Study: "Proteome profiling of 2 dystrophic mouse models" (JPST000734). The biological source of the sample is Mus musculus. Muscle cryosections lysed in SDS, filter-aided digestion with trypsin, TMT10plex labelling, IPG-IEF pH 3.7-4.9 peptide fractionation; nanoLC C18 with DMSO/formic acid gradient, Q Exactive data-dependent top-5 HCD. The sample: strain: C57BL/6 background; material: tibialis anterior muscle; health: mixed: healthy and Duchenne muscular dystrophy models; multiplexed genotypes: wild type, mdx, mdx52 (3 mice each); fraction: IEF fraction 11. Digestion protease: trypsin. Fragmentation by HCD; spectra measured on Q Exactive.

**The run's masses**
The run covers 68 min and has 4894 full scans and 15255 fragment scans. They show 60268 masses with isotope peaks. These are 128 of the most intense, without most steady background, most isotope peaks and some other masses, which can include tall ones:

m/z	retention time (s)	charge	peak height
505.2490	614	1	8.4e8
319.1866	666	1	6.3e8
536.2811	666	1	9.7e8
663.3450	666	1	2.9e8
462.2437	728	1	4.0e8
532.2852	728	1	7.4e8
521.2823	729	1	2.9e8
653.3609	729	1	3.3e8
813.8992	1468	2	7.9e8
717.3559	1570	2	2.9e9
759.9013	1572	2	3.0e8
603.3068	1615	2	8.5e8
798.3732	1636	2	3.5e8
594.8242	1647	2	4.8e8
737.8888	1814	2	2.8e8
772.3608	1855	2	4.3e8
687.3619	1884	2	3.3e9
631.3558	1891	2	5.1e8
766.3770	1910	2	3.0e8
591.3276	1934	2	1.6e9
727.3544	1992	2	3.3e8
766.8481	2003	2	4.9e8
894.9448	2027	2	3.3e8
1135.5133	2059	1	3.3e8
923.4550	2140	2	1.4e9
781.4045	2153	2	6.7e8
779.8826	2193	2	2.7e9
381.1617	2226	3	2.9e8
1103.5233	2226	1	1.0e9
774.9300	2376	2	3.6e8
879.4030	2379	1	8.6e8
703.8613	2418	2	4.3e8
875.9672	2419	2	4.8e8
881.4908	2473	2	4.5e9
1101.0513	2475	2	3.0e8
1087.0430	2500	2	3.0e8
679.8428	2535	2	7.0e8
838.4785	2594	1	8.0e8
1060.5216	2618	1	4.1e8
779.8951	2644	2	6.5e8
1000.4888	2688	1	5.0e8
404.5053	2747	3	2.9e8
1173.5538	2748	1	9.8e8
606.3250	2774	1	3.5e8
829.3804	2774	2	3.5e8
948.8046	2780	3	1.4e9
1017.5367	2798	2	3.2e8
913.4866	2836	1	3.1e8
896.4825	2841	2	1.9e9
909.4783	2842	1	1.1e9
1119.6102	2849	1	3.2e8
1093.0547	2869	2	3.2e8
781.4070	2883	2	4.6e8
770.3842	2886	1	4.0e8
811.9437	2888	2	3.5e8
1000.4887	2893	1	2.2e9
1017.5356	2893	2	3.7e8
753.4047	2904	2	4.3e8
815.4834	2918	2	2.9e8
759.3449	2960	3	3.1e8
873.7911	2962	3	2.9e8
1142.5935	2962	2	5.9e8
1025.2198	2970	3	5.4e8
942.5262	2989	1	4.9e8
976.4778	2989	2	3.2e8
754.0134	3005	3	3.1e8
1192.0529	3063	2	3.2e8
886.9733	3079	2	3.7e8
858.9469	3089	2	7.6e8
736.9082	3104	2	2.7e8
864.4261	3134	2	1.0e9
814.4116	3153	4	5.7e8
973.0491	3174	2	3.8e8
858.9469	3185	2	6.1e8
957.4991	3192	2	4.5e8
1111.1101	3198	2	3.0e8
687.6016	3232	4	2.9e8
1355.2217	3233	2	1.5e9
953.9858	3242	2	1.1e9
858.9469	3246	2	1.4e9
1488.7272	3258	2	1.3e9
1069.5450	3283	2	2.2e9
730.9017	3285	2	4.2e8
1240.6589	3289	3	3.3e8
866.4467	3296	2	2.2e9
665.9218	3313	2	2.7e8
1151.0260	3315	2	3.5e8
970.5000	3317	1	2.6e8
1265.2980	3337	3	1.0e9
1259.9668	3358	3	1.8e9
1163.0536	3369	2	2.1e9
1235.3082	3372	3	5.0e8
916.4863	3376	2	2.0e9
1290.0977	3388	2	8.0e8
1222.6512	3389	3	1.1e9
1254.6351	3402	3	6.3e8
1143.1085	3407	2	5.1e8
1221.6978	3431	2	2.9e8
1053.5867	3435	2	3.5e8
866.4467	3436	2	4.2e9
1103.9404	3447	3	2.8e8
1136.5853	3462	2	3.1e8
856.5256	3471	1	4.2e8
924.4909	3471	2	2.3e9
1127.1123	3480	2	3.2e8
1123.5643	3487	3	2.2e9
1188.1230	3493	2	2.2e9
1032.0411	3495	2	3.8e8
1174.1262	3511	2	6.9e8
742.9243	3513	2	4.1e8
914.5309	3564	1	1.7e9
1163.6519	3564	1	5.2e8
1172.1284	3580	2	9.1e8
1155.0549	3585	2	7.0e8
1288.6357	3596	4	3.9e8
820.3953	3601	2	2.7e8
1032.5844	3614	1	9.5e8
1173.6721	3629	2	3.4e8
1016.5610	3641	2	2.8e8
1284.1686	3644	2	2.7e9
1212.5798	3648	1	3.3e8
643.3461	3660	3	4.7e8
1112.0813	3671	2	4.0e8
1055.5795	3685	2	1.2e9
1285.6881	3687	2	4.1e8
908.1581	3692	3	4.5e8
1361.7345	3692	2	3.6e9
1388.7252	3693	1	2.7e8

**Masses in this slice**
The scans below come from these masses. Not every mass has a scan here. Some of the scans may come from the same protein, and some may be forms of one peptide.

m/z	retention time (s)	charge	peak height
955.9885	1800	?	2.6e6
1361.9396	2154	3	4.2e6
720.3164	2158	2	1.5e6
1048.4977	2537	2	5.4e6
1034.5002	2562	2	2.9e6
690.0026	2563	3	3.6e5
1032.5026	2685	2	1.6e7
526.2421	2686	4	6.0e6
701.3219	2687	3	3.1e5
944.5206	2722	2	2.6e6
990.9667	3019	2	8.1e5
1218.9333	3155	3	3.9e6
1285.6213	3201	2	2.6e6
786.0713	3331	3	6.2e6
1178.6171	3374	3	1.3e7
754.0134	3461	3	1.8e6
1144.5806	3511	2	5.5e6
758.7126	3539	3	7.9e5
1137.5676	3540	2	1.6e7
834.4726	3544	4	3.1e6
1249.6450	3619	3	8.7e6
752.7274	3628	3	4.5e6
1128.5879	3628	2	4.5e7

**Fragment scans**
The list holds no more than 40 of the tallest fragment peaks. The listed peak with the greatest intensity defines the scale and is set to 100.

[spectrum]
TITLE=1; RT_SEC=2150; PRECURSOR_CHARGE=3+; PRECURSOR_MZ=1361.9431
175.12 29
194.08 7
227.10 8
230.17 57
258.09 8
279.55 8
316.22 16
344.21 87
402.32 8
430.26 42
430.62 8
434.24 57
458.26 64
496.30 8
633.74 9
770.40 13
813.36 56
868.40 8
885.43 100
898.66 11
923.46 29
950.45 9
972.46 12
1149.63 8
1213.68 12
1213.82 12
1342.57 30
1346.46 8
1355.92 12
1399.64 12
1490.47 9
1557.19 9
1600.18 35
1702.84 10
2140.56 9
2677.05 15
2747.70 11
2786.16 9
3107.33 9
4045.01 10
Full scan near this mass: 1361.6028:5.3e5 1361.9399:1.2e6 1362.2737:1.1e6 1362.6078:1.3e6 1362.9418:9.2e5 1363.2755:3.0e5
Ranking:
#1 [+229.1629]-NNPSQDSPC[+57.0215]GLPEEGTLSETDRETC[+57.0215]EQASTESATR isolated at M+1 (prob. 90%)
Ions assigned:
- y1+, 175.12
- y4+, 434.24
- y9+, 950.45
- y14++, 813.36
- y24++, 1342.57
- b1+, 344.21
- b2+, 458.26
- b5+, 770.40
- b6+, 885.43
- b7+, 972.46
- b11+, 1399.64
- b6-NH3+, 868.40
- a1+, 316.22
- a2+, 430.26
- internal-PE, 227.10
- internal-PC[+57.0215], 258.09
- whole tag, 230.17

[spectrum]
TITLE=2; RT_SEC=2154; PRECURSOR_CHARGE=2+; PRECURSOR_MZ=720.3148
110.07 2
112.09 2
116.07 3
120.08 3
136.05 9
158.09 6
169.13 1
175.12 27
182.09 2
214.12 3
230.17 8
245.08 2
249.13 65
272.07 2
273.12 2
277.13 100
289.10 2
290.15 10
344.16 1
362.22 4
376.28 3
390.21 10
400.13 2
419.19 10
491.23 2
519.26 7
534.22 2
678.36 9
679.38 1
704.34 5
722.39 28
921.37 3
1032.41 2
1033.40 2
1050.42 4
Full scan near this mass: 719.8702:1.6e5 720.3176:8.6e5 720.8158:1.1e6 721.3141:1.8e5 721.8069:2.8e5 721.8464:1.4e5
Ranking:
#1 [+42.0106]-EFSWGSGQESQR (prob. 35%)
Ions assigned:
- y1+, 175.12
- y3+, 390.21
- y4+, 519.26
- y6+, 704.34
- b8+, 921.37
- b9+, 1050.42
- y1-NH3+, 158.09
- y6-NH3++, 344.16
- b9-H2O+, 1032.41
- b9-NH3+, 1033.40
- internal-SGQ, 273.12
- imm. R-NH3, 112.09
- imm. F, 120.08

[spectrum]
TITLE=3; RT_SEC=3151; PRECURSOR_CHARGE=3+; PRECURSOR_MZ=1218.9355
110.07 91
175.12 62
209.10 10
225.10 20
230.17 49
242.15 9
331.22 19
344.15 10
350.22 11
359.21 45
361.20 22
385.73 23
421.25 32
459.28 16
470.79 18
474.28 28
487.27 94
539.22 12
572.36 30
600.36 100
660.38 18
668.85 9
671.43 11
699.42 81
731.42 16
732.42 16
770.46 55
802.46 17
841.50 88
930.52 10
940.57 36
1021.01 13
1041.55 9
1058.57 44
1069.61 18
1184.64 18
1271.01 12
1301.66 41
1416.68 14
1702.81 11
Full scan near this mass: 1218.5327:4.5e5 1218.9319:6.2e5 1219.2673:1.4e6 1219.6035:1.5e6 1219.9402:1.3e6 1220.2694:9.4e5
Ranking:
#1 [+229.1629]-EQIVAAVEDTSVEGSAHSAQDGADQQAASVLWR (prob. 99%)
Ions assigned:
- y1+, 175.12
- y2+, 361.20
- y3+, 474.28
- y5+, 660.38
- y6+, 731.42
- y7+, 802.46
- y8+, 930.52
- y9+, 1058.57
- y12+, 1301.66
- y13+, 1416.68
- y16+, 1702.81
- b1+, 359.21
- b2+, 487.27
- b3+, 600.36
- b4+, 699.42
- b5+, 770.46
- b6+, 841.50
- b7+, 940.57
- b8+, 1069.61
- b9+, 1184.64
- y9-NH3+, 1041.55
- a1+, 331.22
- a2+, 459.28
- a3+, 572.36
- a4+, 671.43
- internal-AH, 209.10
- internal-HS, 225.10
- internal-QI, 242.15
- internal-VED, 344.15
- imm. H, 110.07
- whole tag, 230.17

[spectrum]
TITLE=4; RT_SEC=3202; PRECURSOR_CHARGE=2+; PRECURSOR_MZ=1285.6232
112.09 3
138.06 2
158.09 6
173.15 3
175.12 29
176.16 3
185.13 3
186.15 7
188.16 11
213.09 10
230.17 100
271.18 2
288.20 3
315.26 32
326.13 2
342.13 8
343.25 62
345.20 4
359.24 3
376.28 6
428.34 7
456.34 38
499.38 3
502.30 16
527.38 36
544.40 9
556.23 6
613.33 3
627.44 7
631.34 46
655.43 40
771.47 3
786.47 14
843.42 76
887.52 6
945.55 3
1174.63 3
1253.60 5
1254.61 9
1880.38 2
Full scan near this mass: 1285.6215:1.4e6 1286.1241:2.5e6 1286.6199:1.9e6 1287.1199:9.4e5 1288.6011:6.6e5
Ranking:
#1 [+229.1629]-ILAQMTGTEYM[+15.9949]QDPDEE[+14.0157]ALR (prob. 85%)
Ions assigned:
- y1+, 175.12
- y2+, 288.20
- y3+, 359.24
- y4+, 502.30
- y5+, 631.34
- y7+, 843.42
- b1+, 343.25
- b2+, 456.34
- b3+, 527.38
- b4+, 655.43
- b5+, 786.47
- b6+, 887.52
- b9+, 1174.63
- y1-NH3+, 158.09
- y2-NH3+, 271.18
- y5-H2O+, 613.33
- a1+, 315.26
- a2+, 428.34
- a3+, 499.38
- a4+, 627.44
- internal-LA, 185.13
- internal-DP, 213.09
- internal-PDE, 342.13
- internal-PDEE[+14.0157]A, 556.23
- imm. R-NH3, 112.09
- whole tag, 230.17

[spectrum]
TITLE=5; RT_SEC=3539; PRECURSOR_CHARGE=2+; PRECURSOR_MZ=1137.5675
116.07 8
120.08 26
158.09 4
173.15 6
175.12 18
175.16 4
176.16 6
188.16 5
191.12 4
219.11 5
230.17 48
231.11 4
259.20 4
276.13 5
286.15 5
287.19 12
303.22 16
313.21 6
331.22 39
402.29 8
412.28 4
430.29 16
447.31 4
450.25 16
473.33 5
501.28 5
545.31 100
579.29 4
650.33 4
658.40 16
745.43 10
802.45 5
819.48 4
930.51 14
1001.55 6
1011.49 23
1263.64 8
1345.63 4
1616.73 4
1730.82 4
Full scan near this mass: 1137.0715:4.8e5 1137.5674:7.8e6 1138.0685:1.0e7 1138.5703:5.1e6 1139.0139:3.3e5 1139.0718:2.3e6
Ranking:
#1 [+229.1629]-TVDLSGQAFDE[+14.0157]AFAEFQR (prob. 85%)
Ions assigned:
- y1+, 175.12
- y3+, 450.25
- y4+, 579.29
- y5+, 650.33
- y8+, 1011.49
- y14+, 1616.73
- b1+, 331.22
- b2+, 430.29
- b3+, 545.31
- b4+, 658.40
- b5+, 745.43
- b6+, 802.45
- b7+, 930.51
- b8+, 1001.55
- b10+, 1263.64
- y1-NH3+, 158.09
- y2-NH3+, 286.15
- b2-H2O+, 412.28
- a1+, 303.22
- a2+, 402.29
- internal-AF-CO, 191.12
- internal-AF, 219.11
- internal-FQ, 276.13
- imm. F, 120.08
- whole tag, 230.17

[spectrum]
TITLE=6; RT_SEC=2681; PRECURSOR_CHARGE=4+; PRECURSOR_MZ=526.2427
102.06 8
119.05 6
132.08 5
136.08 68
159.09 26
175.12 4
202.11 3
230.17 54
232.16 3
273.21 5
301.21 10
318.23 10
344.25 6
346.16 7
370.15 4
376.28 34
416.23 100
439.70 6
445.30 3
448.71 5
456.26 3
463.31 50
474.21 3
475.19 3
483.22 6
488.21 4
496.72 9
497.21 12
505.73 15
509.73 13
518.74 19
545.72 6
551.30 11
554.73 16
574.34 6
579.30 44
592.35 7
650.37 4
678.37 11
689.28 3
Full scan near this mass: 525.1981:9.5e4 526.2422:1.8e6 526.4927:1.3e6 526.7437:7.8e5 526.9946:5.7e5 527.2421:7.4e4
Ranking:
#1 [+229.1629]-ADYVYNDEWSESK[+229.1629] + a calcium ion in place of two protons (+37.947 Da) (site open) (prob. 90%)
Ions assigned:
- y1+, 376.28
- y2+, 463.31
- y2++, 232.16
- y3+, 592.35
- b1+, 301.21
- b2+, 416.23
- b3+, 579.30
- b4+, 678.37
- y2-H2O+, 445.30
- y3-H2O+, 574.34
- a1+, 273.21
- a3+, 551.30
- a4+, 650.37
- imm. E, 102.06
- imm. Y, 136.08
- imm. W, 159.09
- whole tag, 230.17

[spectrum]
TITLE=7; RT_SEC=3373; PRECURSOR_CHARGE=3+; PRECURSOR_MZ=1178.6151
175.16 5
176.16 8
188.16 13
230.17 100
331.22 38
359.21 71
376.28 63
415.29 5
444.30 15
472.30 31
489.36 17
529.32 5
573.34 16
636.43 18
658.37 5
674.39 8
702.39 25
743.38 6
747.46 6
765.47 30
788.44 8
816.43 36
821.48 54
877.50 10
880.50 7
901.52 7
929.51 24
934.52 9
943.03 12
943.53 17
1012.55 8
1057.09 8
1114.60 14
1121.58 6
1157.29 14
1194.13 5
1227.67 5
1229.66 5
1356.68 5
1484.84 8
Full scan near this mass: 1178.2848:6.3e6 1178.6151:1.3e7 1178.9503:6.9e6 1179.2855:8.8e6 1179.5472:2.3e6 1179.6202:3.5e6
Ranking:
#1 [+229.1629]-EITENLM[+15.9949]ATGDLDQDGK[+229.1629]ISFDEFIK[+229.1629] isolated at M+1 (prob. 85%)
Ions assigned:
- y1+, 376.28
- y2+, 489.36
- y3+, 636.43
- y4+, 765.47
- y5+, 880.50
- y7+, 1114.60
- y8+, 1227.67
- y10++, 821.48
- y12++, 943.03
- y14++, 1057.09
- b1+, 359.21
- b2+, 472.30
- b3+, 573.34
- b4+, 702.39
- b5+, 816.43
- b6+, 929.51
- y4-H2O+, 747.46
- y12-NH3++, 934.52
- b7-CH4SO+, 1012.55
- b11-CH4SO+, 1356.68
- a1+, 331.22
- a2+, 444.30
- a4+, 674.39
- a5+, 788.44
- a6+, 901.52
- internal-GK[+229.1629], 415.29
- whole tag, 230.17
- y12++ M+1, 943.53

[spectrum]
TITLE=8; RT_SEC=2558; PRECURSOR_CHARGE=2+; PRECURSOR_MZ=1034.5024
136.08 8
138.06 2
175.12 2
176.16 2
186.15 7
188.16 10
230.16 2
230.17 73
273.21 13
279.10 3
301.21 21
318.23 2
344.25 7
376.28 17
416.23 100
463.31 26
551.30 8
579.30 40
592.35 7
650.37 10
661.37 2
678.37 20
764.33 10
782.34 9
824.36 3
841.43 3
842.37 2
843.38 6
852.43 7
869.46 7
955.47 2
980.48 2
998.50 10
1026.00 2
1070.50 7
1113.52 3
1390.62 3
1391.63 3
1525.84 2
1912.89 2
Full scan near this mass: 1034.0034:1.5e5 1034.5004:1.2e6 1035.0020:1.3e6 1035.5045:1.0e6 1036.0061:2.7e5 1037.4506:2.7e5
Against scan 6, this peptide measures about 33.95 Da lighter. Shared peaks include that scan's b1+, b2+, b3+, b4+, y1+, y2+ and y3+.
Ranking:
#1 [+229.1629]-ADYVYNDEW[+3.9949]SESK[+229.1629] (prob. 90%)
Ions assigned:
- y1+, 376.28
- y2+, 463.31
- y3+, 592.35
- y5+, 869.46
- y6+, 998.50
- y7+, 1113.52
- b1+, 301.21
- b2+, 416.23
- b3+, 579.30
- b4+, 678.37
- b5+, 841.43
- b6+, 955.47
- b7+, 1070.50
- y4-H2O+, 661.37
- y5-NH3+, 852.43
- y6-H2O+, 980.48
- a1+, 273.21
- a3+, 551.30
- a4+, 650.37
- internal-DY, 279.10
- imm. Y, 136.08
- whole tag, 230.17

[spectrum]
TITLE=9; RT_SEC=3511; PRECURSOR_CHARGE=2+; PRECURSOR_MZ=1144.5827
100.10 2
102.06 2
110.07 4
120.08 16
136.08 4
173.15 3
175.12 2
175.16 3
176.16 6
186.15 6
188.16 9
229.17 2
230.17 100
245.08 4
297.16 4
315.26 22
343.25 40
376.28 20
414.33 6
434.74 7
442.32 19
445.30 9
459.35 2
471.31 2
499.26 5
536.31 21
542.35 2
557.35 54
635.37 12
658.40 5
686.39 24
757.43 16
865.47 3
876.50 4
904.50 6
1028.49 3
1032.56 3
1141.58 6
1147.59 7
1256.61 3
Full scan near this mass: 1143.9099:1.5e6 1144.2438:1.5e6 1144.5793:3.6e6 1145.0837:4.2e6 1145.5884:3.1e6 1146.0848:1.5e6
Ranking:
#1 [+229.1629]-LVDEAFQDLM[+31.9898]TEVC[+57.0215]K[+229.1629] (prob. 90%)
Ions assigned:
- y1+, 376.28
- y2+, 536.31
- y3+, 635.37
- y5+, 865.47
- y6+, 1028.49
- y7+, 1141.58
- y8+, 1256.61
- b1+, 343.25
- b2+, 442.32
- b3+, 557.35
- b4+, 686.39
- b5+, 757.43
- b6+, 904.50
- b7+, 1032.56
- b8+, 1147.59
- a1+, 315.26
- a2+, 414.33
- a4+, 658.40
- a6+, 876.50
- internal-DE, 245.08
- imm. E, 102.06
- imm. F, 120.08
- whole tag, 230.17

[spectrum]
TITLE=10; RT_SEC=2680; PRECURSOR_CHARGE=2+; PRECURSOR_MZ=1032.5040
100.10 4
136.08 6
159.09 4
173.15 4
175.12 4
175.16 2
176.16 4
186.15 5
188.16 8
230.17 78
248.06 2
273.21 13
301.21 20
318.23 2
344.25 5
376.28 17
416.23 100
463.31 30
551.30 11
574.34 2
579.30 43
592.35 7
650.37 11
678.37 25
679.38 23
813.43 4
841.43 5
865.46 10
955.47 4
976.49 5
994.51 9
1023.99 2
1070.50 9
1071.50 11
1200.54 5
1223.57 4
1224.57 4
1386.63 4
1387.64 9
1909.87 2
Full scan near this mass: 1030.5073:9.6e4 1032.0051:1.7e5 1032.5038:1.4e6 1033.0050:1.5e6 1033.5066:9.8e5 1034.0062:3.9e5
Relative to scan 8, the neutral mass is about 4.00 Da lighter. Shared peaks include scan 8's b3+, b4+, b5+, b6+, b7+, y1+, y2+ and y3+. Moved by the same mass: that scan's y5+ to 865.46, y6+ to 994.51.
Ranking:
#1 [+229.1629]-ADYVYNDEWSESK[+229.1629] (prob. 99%)
Ions assigned:
- y1+, 376.28
- y2+, 463.31
- y3+, 592.35
- y4+, 679.38
- y5+, 865.46
- y6+, 994.51
- y8+, 1223.57
- y9+, 1386.63
- b1+, 301.21
- b2+, 416.23
- b3+, 579.30
- b4+, 678.37
- b5+, 841.43
- b6+, 955.47
- b7+, 1070.50
- y3-H2O+, 574.34
- y6-H2O+, 976.49
- a1+, 273.21
- a3+, 551.30
- a4+, 650.37
- a5+, 813.43
- precursor-NH3++, 1023.99
- imm. Y, 136.08
- imm. W, 159.09
- whole tag, 230.17
- b7+ M+1, 1071.50

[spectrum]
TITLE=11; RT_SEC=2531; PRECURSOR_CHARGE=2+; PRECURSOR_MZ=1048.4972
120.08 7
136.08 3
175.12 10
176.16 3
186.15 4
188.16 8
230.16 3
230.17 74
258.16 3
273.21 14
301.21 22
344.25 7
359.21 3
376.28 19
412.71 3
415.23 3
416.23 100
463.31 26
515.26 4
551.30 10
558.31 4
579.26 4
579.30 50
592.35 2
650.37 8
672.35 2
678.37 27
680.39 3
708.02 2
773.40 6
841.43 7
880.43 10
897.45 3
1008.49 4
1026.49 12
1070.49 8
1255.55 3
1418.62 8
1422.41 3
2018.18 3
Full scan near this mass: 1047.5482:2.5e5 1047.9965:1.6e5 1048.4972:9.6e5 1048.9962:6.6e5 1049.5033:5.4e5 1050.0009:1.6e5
Against scan 10, this peptide measures about 31.99 Da heavier. Recurring here: scan 10's b2+, b3+, b4+, b5+, b7+, y1+, y2+ and y3+. Moved by the same mass: scan 10's y5+ to 897.45, y6+ to 1026.49, y8+ to 1255.55, y9+ to 1418.62.
Ranking:
#1 [+229.1629]-ADYVYNDEW[+31.9898]SESK[+229.1629] (prob. 90%)
Ions assigned:
- y1+, 376.28
- y2+, 463.31
- y3+, 592.35
- y5+, 897.45
- y6+, 1026.49
- y8+, 1255.55
- y9+, 1418.62
- b1+, 301.21
- b2+, 416.23
- b3+, 579.30
- b4+, 678.37
- b5+, 841.43
- b7+, 1070.49
- y5-NH3+, 880.43
- y6-H2O+, 1008.49
- a1+, 273.21
- a3+, 551.30
- a4+, 650.37
- imm. Y, 136.08
- whole tag, 230.17

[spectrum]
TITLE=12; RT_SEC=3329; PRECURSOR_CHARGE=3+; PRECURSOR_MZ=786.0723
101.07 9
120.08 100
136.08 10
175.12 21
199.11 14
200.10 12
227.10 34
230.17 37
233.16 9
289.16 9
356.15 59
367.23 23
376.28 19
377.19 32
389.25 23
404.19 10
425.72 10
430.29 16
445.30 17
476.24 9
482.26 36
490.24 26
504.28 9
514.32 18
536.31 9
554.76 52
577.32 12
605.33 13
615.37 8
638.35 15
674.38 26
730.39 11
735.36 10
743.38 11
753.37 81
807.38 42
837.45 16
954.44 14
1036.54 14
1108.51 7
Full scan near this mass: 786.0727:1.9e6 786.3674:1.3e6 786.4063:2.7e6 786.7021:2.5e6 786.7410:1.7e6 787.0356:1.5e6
Ranking:
#1 [+229.1629]-HN[+0.9840]GVDPEEIVAQYGIDTIR (prob. 99%)
Ions assigned:
- y1+, 175.12
- y3+, 389.25
- y4+, 504.28
- y6+, 674.38
- y7+, 837.45
- y9+, 1036.54
- b1+, 367.23
- b2+, 482.26
- b4+, 638.35
- b5+, 753.37
- b5++, 377.19
- b6++, 425.72
- b7++, 490.24
- b8+, 1108.51
- b8++, 554.76
- b5-H2O+, 735.36
- internal-PE-CO, 199.11
- internal-AQ, 200.10
- internal-PE, 227.10
- internal-PEE, 356.15
- imm. Q, 101.07
- imm. Y, 136.08
- whole tag, 230.17

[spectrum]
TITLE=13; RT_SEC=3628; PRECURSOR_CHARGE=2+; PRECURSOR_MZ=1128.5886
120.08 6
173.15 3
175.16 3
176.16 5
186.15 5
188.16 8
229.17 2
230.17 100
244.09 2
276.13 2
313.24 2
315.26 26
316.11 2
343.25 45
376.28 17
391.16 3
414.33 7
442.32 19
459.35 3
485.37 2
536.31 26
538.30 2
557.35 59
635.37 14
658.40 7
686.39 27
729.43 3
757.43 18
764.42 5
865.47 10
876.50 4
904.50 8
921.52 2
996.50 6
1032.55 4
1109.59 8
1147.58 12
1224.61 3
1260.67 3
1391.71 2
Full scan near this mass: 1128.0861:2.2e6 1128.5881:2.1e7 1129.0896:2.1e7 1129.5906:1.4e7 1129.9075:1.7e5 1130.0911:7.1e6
Relative to scan 9, this peptide measures about 31.99 Da lighter. Recurring here: that scan's b5+, b6+, b7+, b8+, y1+, y2+, y3+ and y5+. Shifted by that mass: scan 9's y6+ to 996.50, y7+ to 1109.59, y8+ to 1224.61.
Ranking:
#1 [+229.1629]-LVDEAFQDLMTEVC[+57.0215]K[+229.1629] (prob. 99%)
Ions assigned:
- y1+, 376.28
- y2+, 536.31
- y3+, 635.37
- y4+, 764.42
- y5+, 865.47
- y6+, 996.50
- y7+, 1109.59
- y8+, 1224.61
- b1+, 343.25
- b2+, 442.32
- b3+, 557.35
- b4+, 686.39
- b5+, 757.43
- b6+, 904.50
- b7+, 1032.55
- b8+, 1147.58
- b9+, 1260.67
- b10+, 1391.71
- a1+, 315.26
- a2+, 414.33
- a4+, 658.40
- a5+, 729.43
- a6+, 876.50
- internal-QD, 244.09
- internal-FQ, 276.13
- internal-DEA, 316.11
- internal-FQD, 391.16
- imm. F, 120.08
- whole tag, 230.17

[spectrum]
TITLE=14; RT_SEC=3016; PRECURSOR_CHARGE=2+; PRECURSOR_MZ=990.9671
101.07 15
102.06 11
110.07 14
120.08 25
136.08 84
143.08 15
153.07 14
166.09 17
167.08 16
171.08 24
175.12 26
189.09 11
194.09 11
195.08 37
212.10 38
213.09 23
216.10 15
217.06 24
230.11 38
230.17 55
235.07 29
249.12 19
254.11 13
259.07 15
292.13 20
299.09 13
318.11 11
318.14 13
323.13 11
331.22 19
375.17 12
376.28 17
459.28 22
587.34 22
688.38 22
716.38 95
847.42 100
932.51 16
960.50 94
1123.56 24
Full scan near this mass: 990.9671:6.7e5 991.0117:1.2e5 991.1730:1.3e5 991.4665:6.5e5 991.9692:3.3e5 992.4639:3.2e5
Ranking:
#1 [+229.1629]-TQQEMLYQTQM[+15.9949]STF (prob. 99%)
Ions assigned:
- y1+, 166.09
- b1+, 331.22
- b2+, 459.28
- b3+, 587.34
- b4+, 716.38
- b5+, 847.42
- b6+, 960.50
- b7+, 1123.56
- y2-H2O+, 249.12
- a4+, 688.38
- a6+, 932.51
- internal-ST-H2O, 171.08
- internal-ST, 189.09
- internal-QT-H2O, 212.10
- internal-M[+15.9949]S-H2O, 217.06
- internal-QT, 230.11
- internal-M[+15.9949]S, 235.07
- internal-YQ, 292.13
- imm. Q, 101.07
- imm. E, 102.06
- imm. F, 120.08
- imm. Y, 136.08
- whole tag, 230.17

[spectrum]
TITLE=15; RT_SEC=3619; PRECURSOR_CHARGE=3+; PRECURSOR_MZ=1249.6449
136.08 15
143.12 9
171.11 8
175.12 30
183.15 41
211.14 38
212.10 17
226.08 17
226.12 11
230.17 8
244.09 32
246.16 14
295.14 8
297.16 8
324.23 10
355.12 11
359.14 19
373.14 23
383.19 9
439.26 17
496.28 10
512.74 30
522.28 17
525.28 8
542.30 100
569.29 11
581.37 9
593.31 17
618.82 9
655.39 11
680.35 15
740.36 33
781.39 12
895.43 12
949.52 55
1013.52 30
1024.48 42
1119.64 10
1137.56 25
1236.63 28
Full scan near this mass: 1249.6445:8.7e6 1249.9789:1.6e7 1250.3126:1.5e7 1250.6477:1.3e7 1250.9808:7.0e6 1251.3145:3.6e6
Ranking:
#1 [+229.1629]-YEASTNELVNEELGIAYPIIDGIPNM[+15.9949]IPQAAR (prob. 90%)
Ions assigned:
- y1+, 175.12
- y2+, 246.16
- y5+, 542.30
- y6+, 655.39
- y9+, 1013.52
- b2+, 522.28
- b3+, 593.31
- b4+, 680.35
- b5+, 781.39
- b6+, 895.43
- b7+, 1024.48
- b8+, 1137.56
- b9+, 1236.63
- y5-NH3+, 525.28
- y9-CH4SO+, 949.52
- internal-LG-CO, 143.12
- internal-LG, 171.11
- internal-PI-CO, 183.15
- internal-PI, 211.14
- internal-PN, 212.10
- internal-NE-H2O, 226.08
- internal-PQ, 226.12
- internal-NE, 244.09
- internal-PQA, 297.16
- internal-PII, 324.23
- internal-NEE-H2O, 355.12
- internal-PNM[+15.9949], 359.14
- internal-NEE, 373.14
- internal-DGIP, 383.19
- internal-PIID, 439.26
- internal-PIIDG, 496.28
- imm. Y, 136.08
- whole tag, 230.17

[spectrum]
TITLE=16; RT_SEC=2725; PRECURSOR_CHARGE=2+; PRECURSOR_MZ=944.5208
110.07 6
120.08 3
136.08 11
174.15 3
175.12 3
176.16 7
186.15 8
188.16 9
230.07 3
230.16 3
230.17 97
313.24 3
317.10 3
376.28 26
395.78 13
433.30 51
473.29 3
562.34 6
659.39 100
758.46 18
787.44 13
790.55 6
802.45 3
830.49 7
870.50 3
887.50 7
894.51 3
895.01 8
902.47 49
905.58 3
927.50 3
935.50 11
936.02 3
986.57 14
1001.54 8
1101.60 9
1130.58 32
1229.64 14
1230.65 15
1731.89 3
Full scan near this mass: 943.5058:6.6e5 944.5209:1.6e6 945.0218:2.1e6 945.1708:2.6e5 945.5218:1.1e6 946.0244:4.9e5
Ranking:
#1 [+229.1629]-ESLK[+100.0160]DVEVPEGK[+229.1629] (prob. 90%)
Ions assigned:
- y1+, 376.28
- y2+, 433.30
- y3+, 562.34
- y4+, 659.39
- y5+, 758.46
- y6+, 887.50
- y7+, 986.57
- y8+, 1101.60
- b4+, 787.44
- b5+, 902.47
- b6+, 1001.54
- b7+, 1130.58
- b8+, 1229.64
- whole tag, 230.17
- b8+ M+1, 1230.65

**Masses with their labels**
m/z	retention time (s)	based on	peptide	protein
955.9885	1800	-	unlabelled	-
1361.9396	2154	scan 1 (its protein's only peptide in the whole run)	[+229.1629]-NNPSQDSPC[+57.0215]GLPEEGTLSETDRETC[+57.0215]EQASTESATR isolated at M+1	Dcaf6 (rests on one peptide)
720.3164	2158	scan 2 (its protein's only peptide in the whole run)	[+42.0106]-EFSWGSGQESQR (only a guess)	Pcdha4, if the peptide is right (rests on one peptide)
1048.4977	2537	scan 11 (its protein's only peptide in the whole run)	[+229.1629]-ADYVYNDEW[+31.9898]SESK[+229.1629]	Ttn (rests on one peptide)
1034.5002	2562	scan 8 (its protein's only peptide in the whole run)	[+229.1629]-ADYVYNDEW[+3.9949]SESK[+229.1629]	Ttn (rests on one peptide)
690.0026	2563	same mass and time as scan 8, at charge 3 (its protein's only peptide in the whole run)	[+229.1629]-ADYVYNDEW[+3.9949]SESK[+229.1629]	Ttn (rests on one peptide)
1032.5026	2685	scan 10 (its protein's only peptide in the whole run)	[+229.1629]-ADYVYNDEWSESK[+229.1629]	Ttn (rests on one peptide)
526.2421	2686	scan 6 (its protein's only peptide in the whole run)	[+229.1629]-ADYVYNDEWSESK[+229.1629] with a calcium ion in place of two protons (+37.947 Da) (unlocalised)	Ttn (rests on one peptide)
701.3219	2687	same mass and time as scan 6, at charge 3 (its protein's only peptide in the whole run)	[+229.1629]-ADYVYNDEWSESK[+229.1629] + a calcium ion in place of two protons (+37.947 Da) (site open)	Ttn (rests on one peptide)
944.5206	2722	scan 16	[+229.1629]-ESLK[+100.0160]DVEVPEGK[+229.1629]	Obscn
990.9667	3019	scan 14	[+229.1629]-TQQEMLYQTQM[+15.9949]STF	Ttn
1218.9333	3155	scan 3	[+229.1629]-EQIVAAVEDTSVEGSAHSAQDGADQQAASVLWR	Obscn
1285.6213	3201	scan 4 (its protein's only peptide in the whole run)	[+229.1629]-ILAQMTGTEYM[+15.9949]QDPDEE[+14.0157]ALR	Ldb3 (rests on one peptide)
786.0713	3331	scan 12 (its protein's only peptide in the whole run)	[+229.1629]-HN[+0.9840]GVDPEEIVAQYGIDTIR	Lars2 (rests on one peptide)
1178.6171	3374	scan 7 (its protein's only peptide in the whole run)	[+229.1629]-EITENLM[+15.9949]ATGDLDQDGK[+229.1629]ISFDEFIK[+229.1629] isolated at M+1	Lcp1 (rests on one peptide)
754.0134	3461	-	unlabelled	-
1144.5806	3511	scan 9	[+229.1629]-LVDEAFQDLM[+31.9898]TEVC[+57.0215]K[+229.1629]	Myom1
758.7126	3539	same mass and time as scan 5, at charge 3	[+229.1629]-TVDLSGQAFDE[+14.0157]AFAEFQR	Myom1
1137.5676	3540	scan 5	[+229.1629]-TVDLSGQAFDE[+14.0157]AFAEFQR	Myom1
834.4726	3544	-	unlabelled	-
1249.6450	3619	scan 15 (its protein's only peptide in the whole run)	[+229.1629]-YEASTNELVNEELGIAYPIIDGIPNM[+15.9949]IPQAAR	Pyurf (rests on one peptide)
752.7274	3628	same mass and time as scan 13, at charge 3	[+229.1629]-LVDEAFQDLMTEVC[+57.0215]K[+229.1629]	Myom1
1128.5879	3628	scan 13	[+229.1629]-LVDEAFQDLMTEVC[+57.0215]K[+229.1629]	Myom1

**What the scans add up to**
- Scans 3 and 16: 2 peptides of Obscurin (Obscn, A2AAJ9). These scans cover residues 3621-3632 and 7162-7194 of its 8886 residues.
- Scans 5, 9 and 13: 2 peptides of Myomesin-1 (Myom1, Q62234). These scans cover residues 1425-1439 and 1525-1542 of its 1667 residues.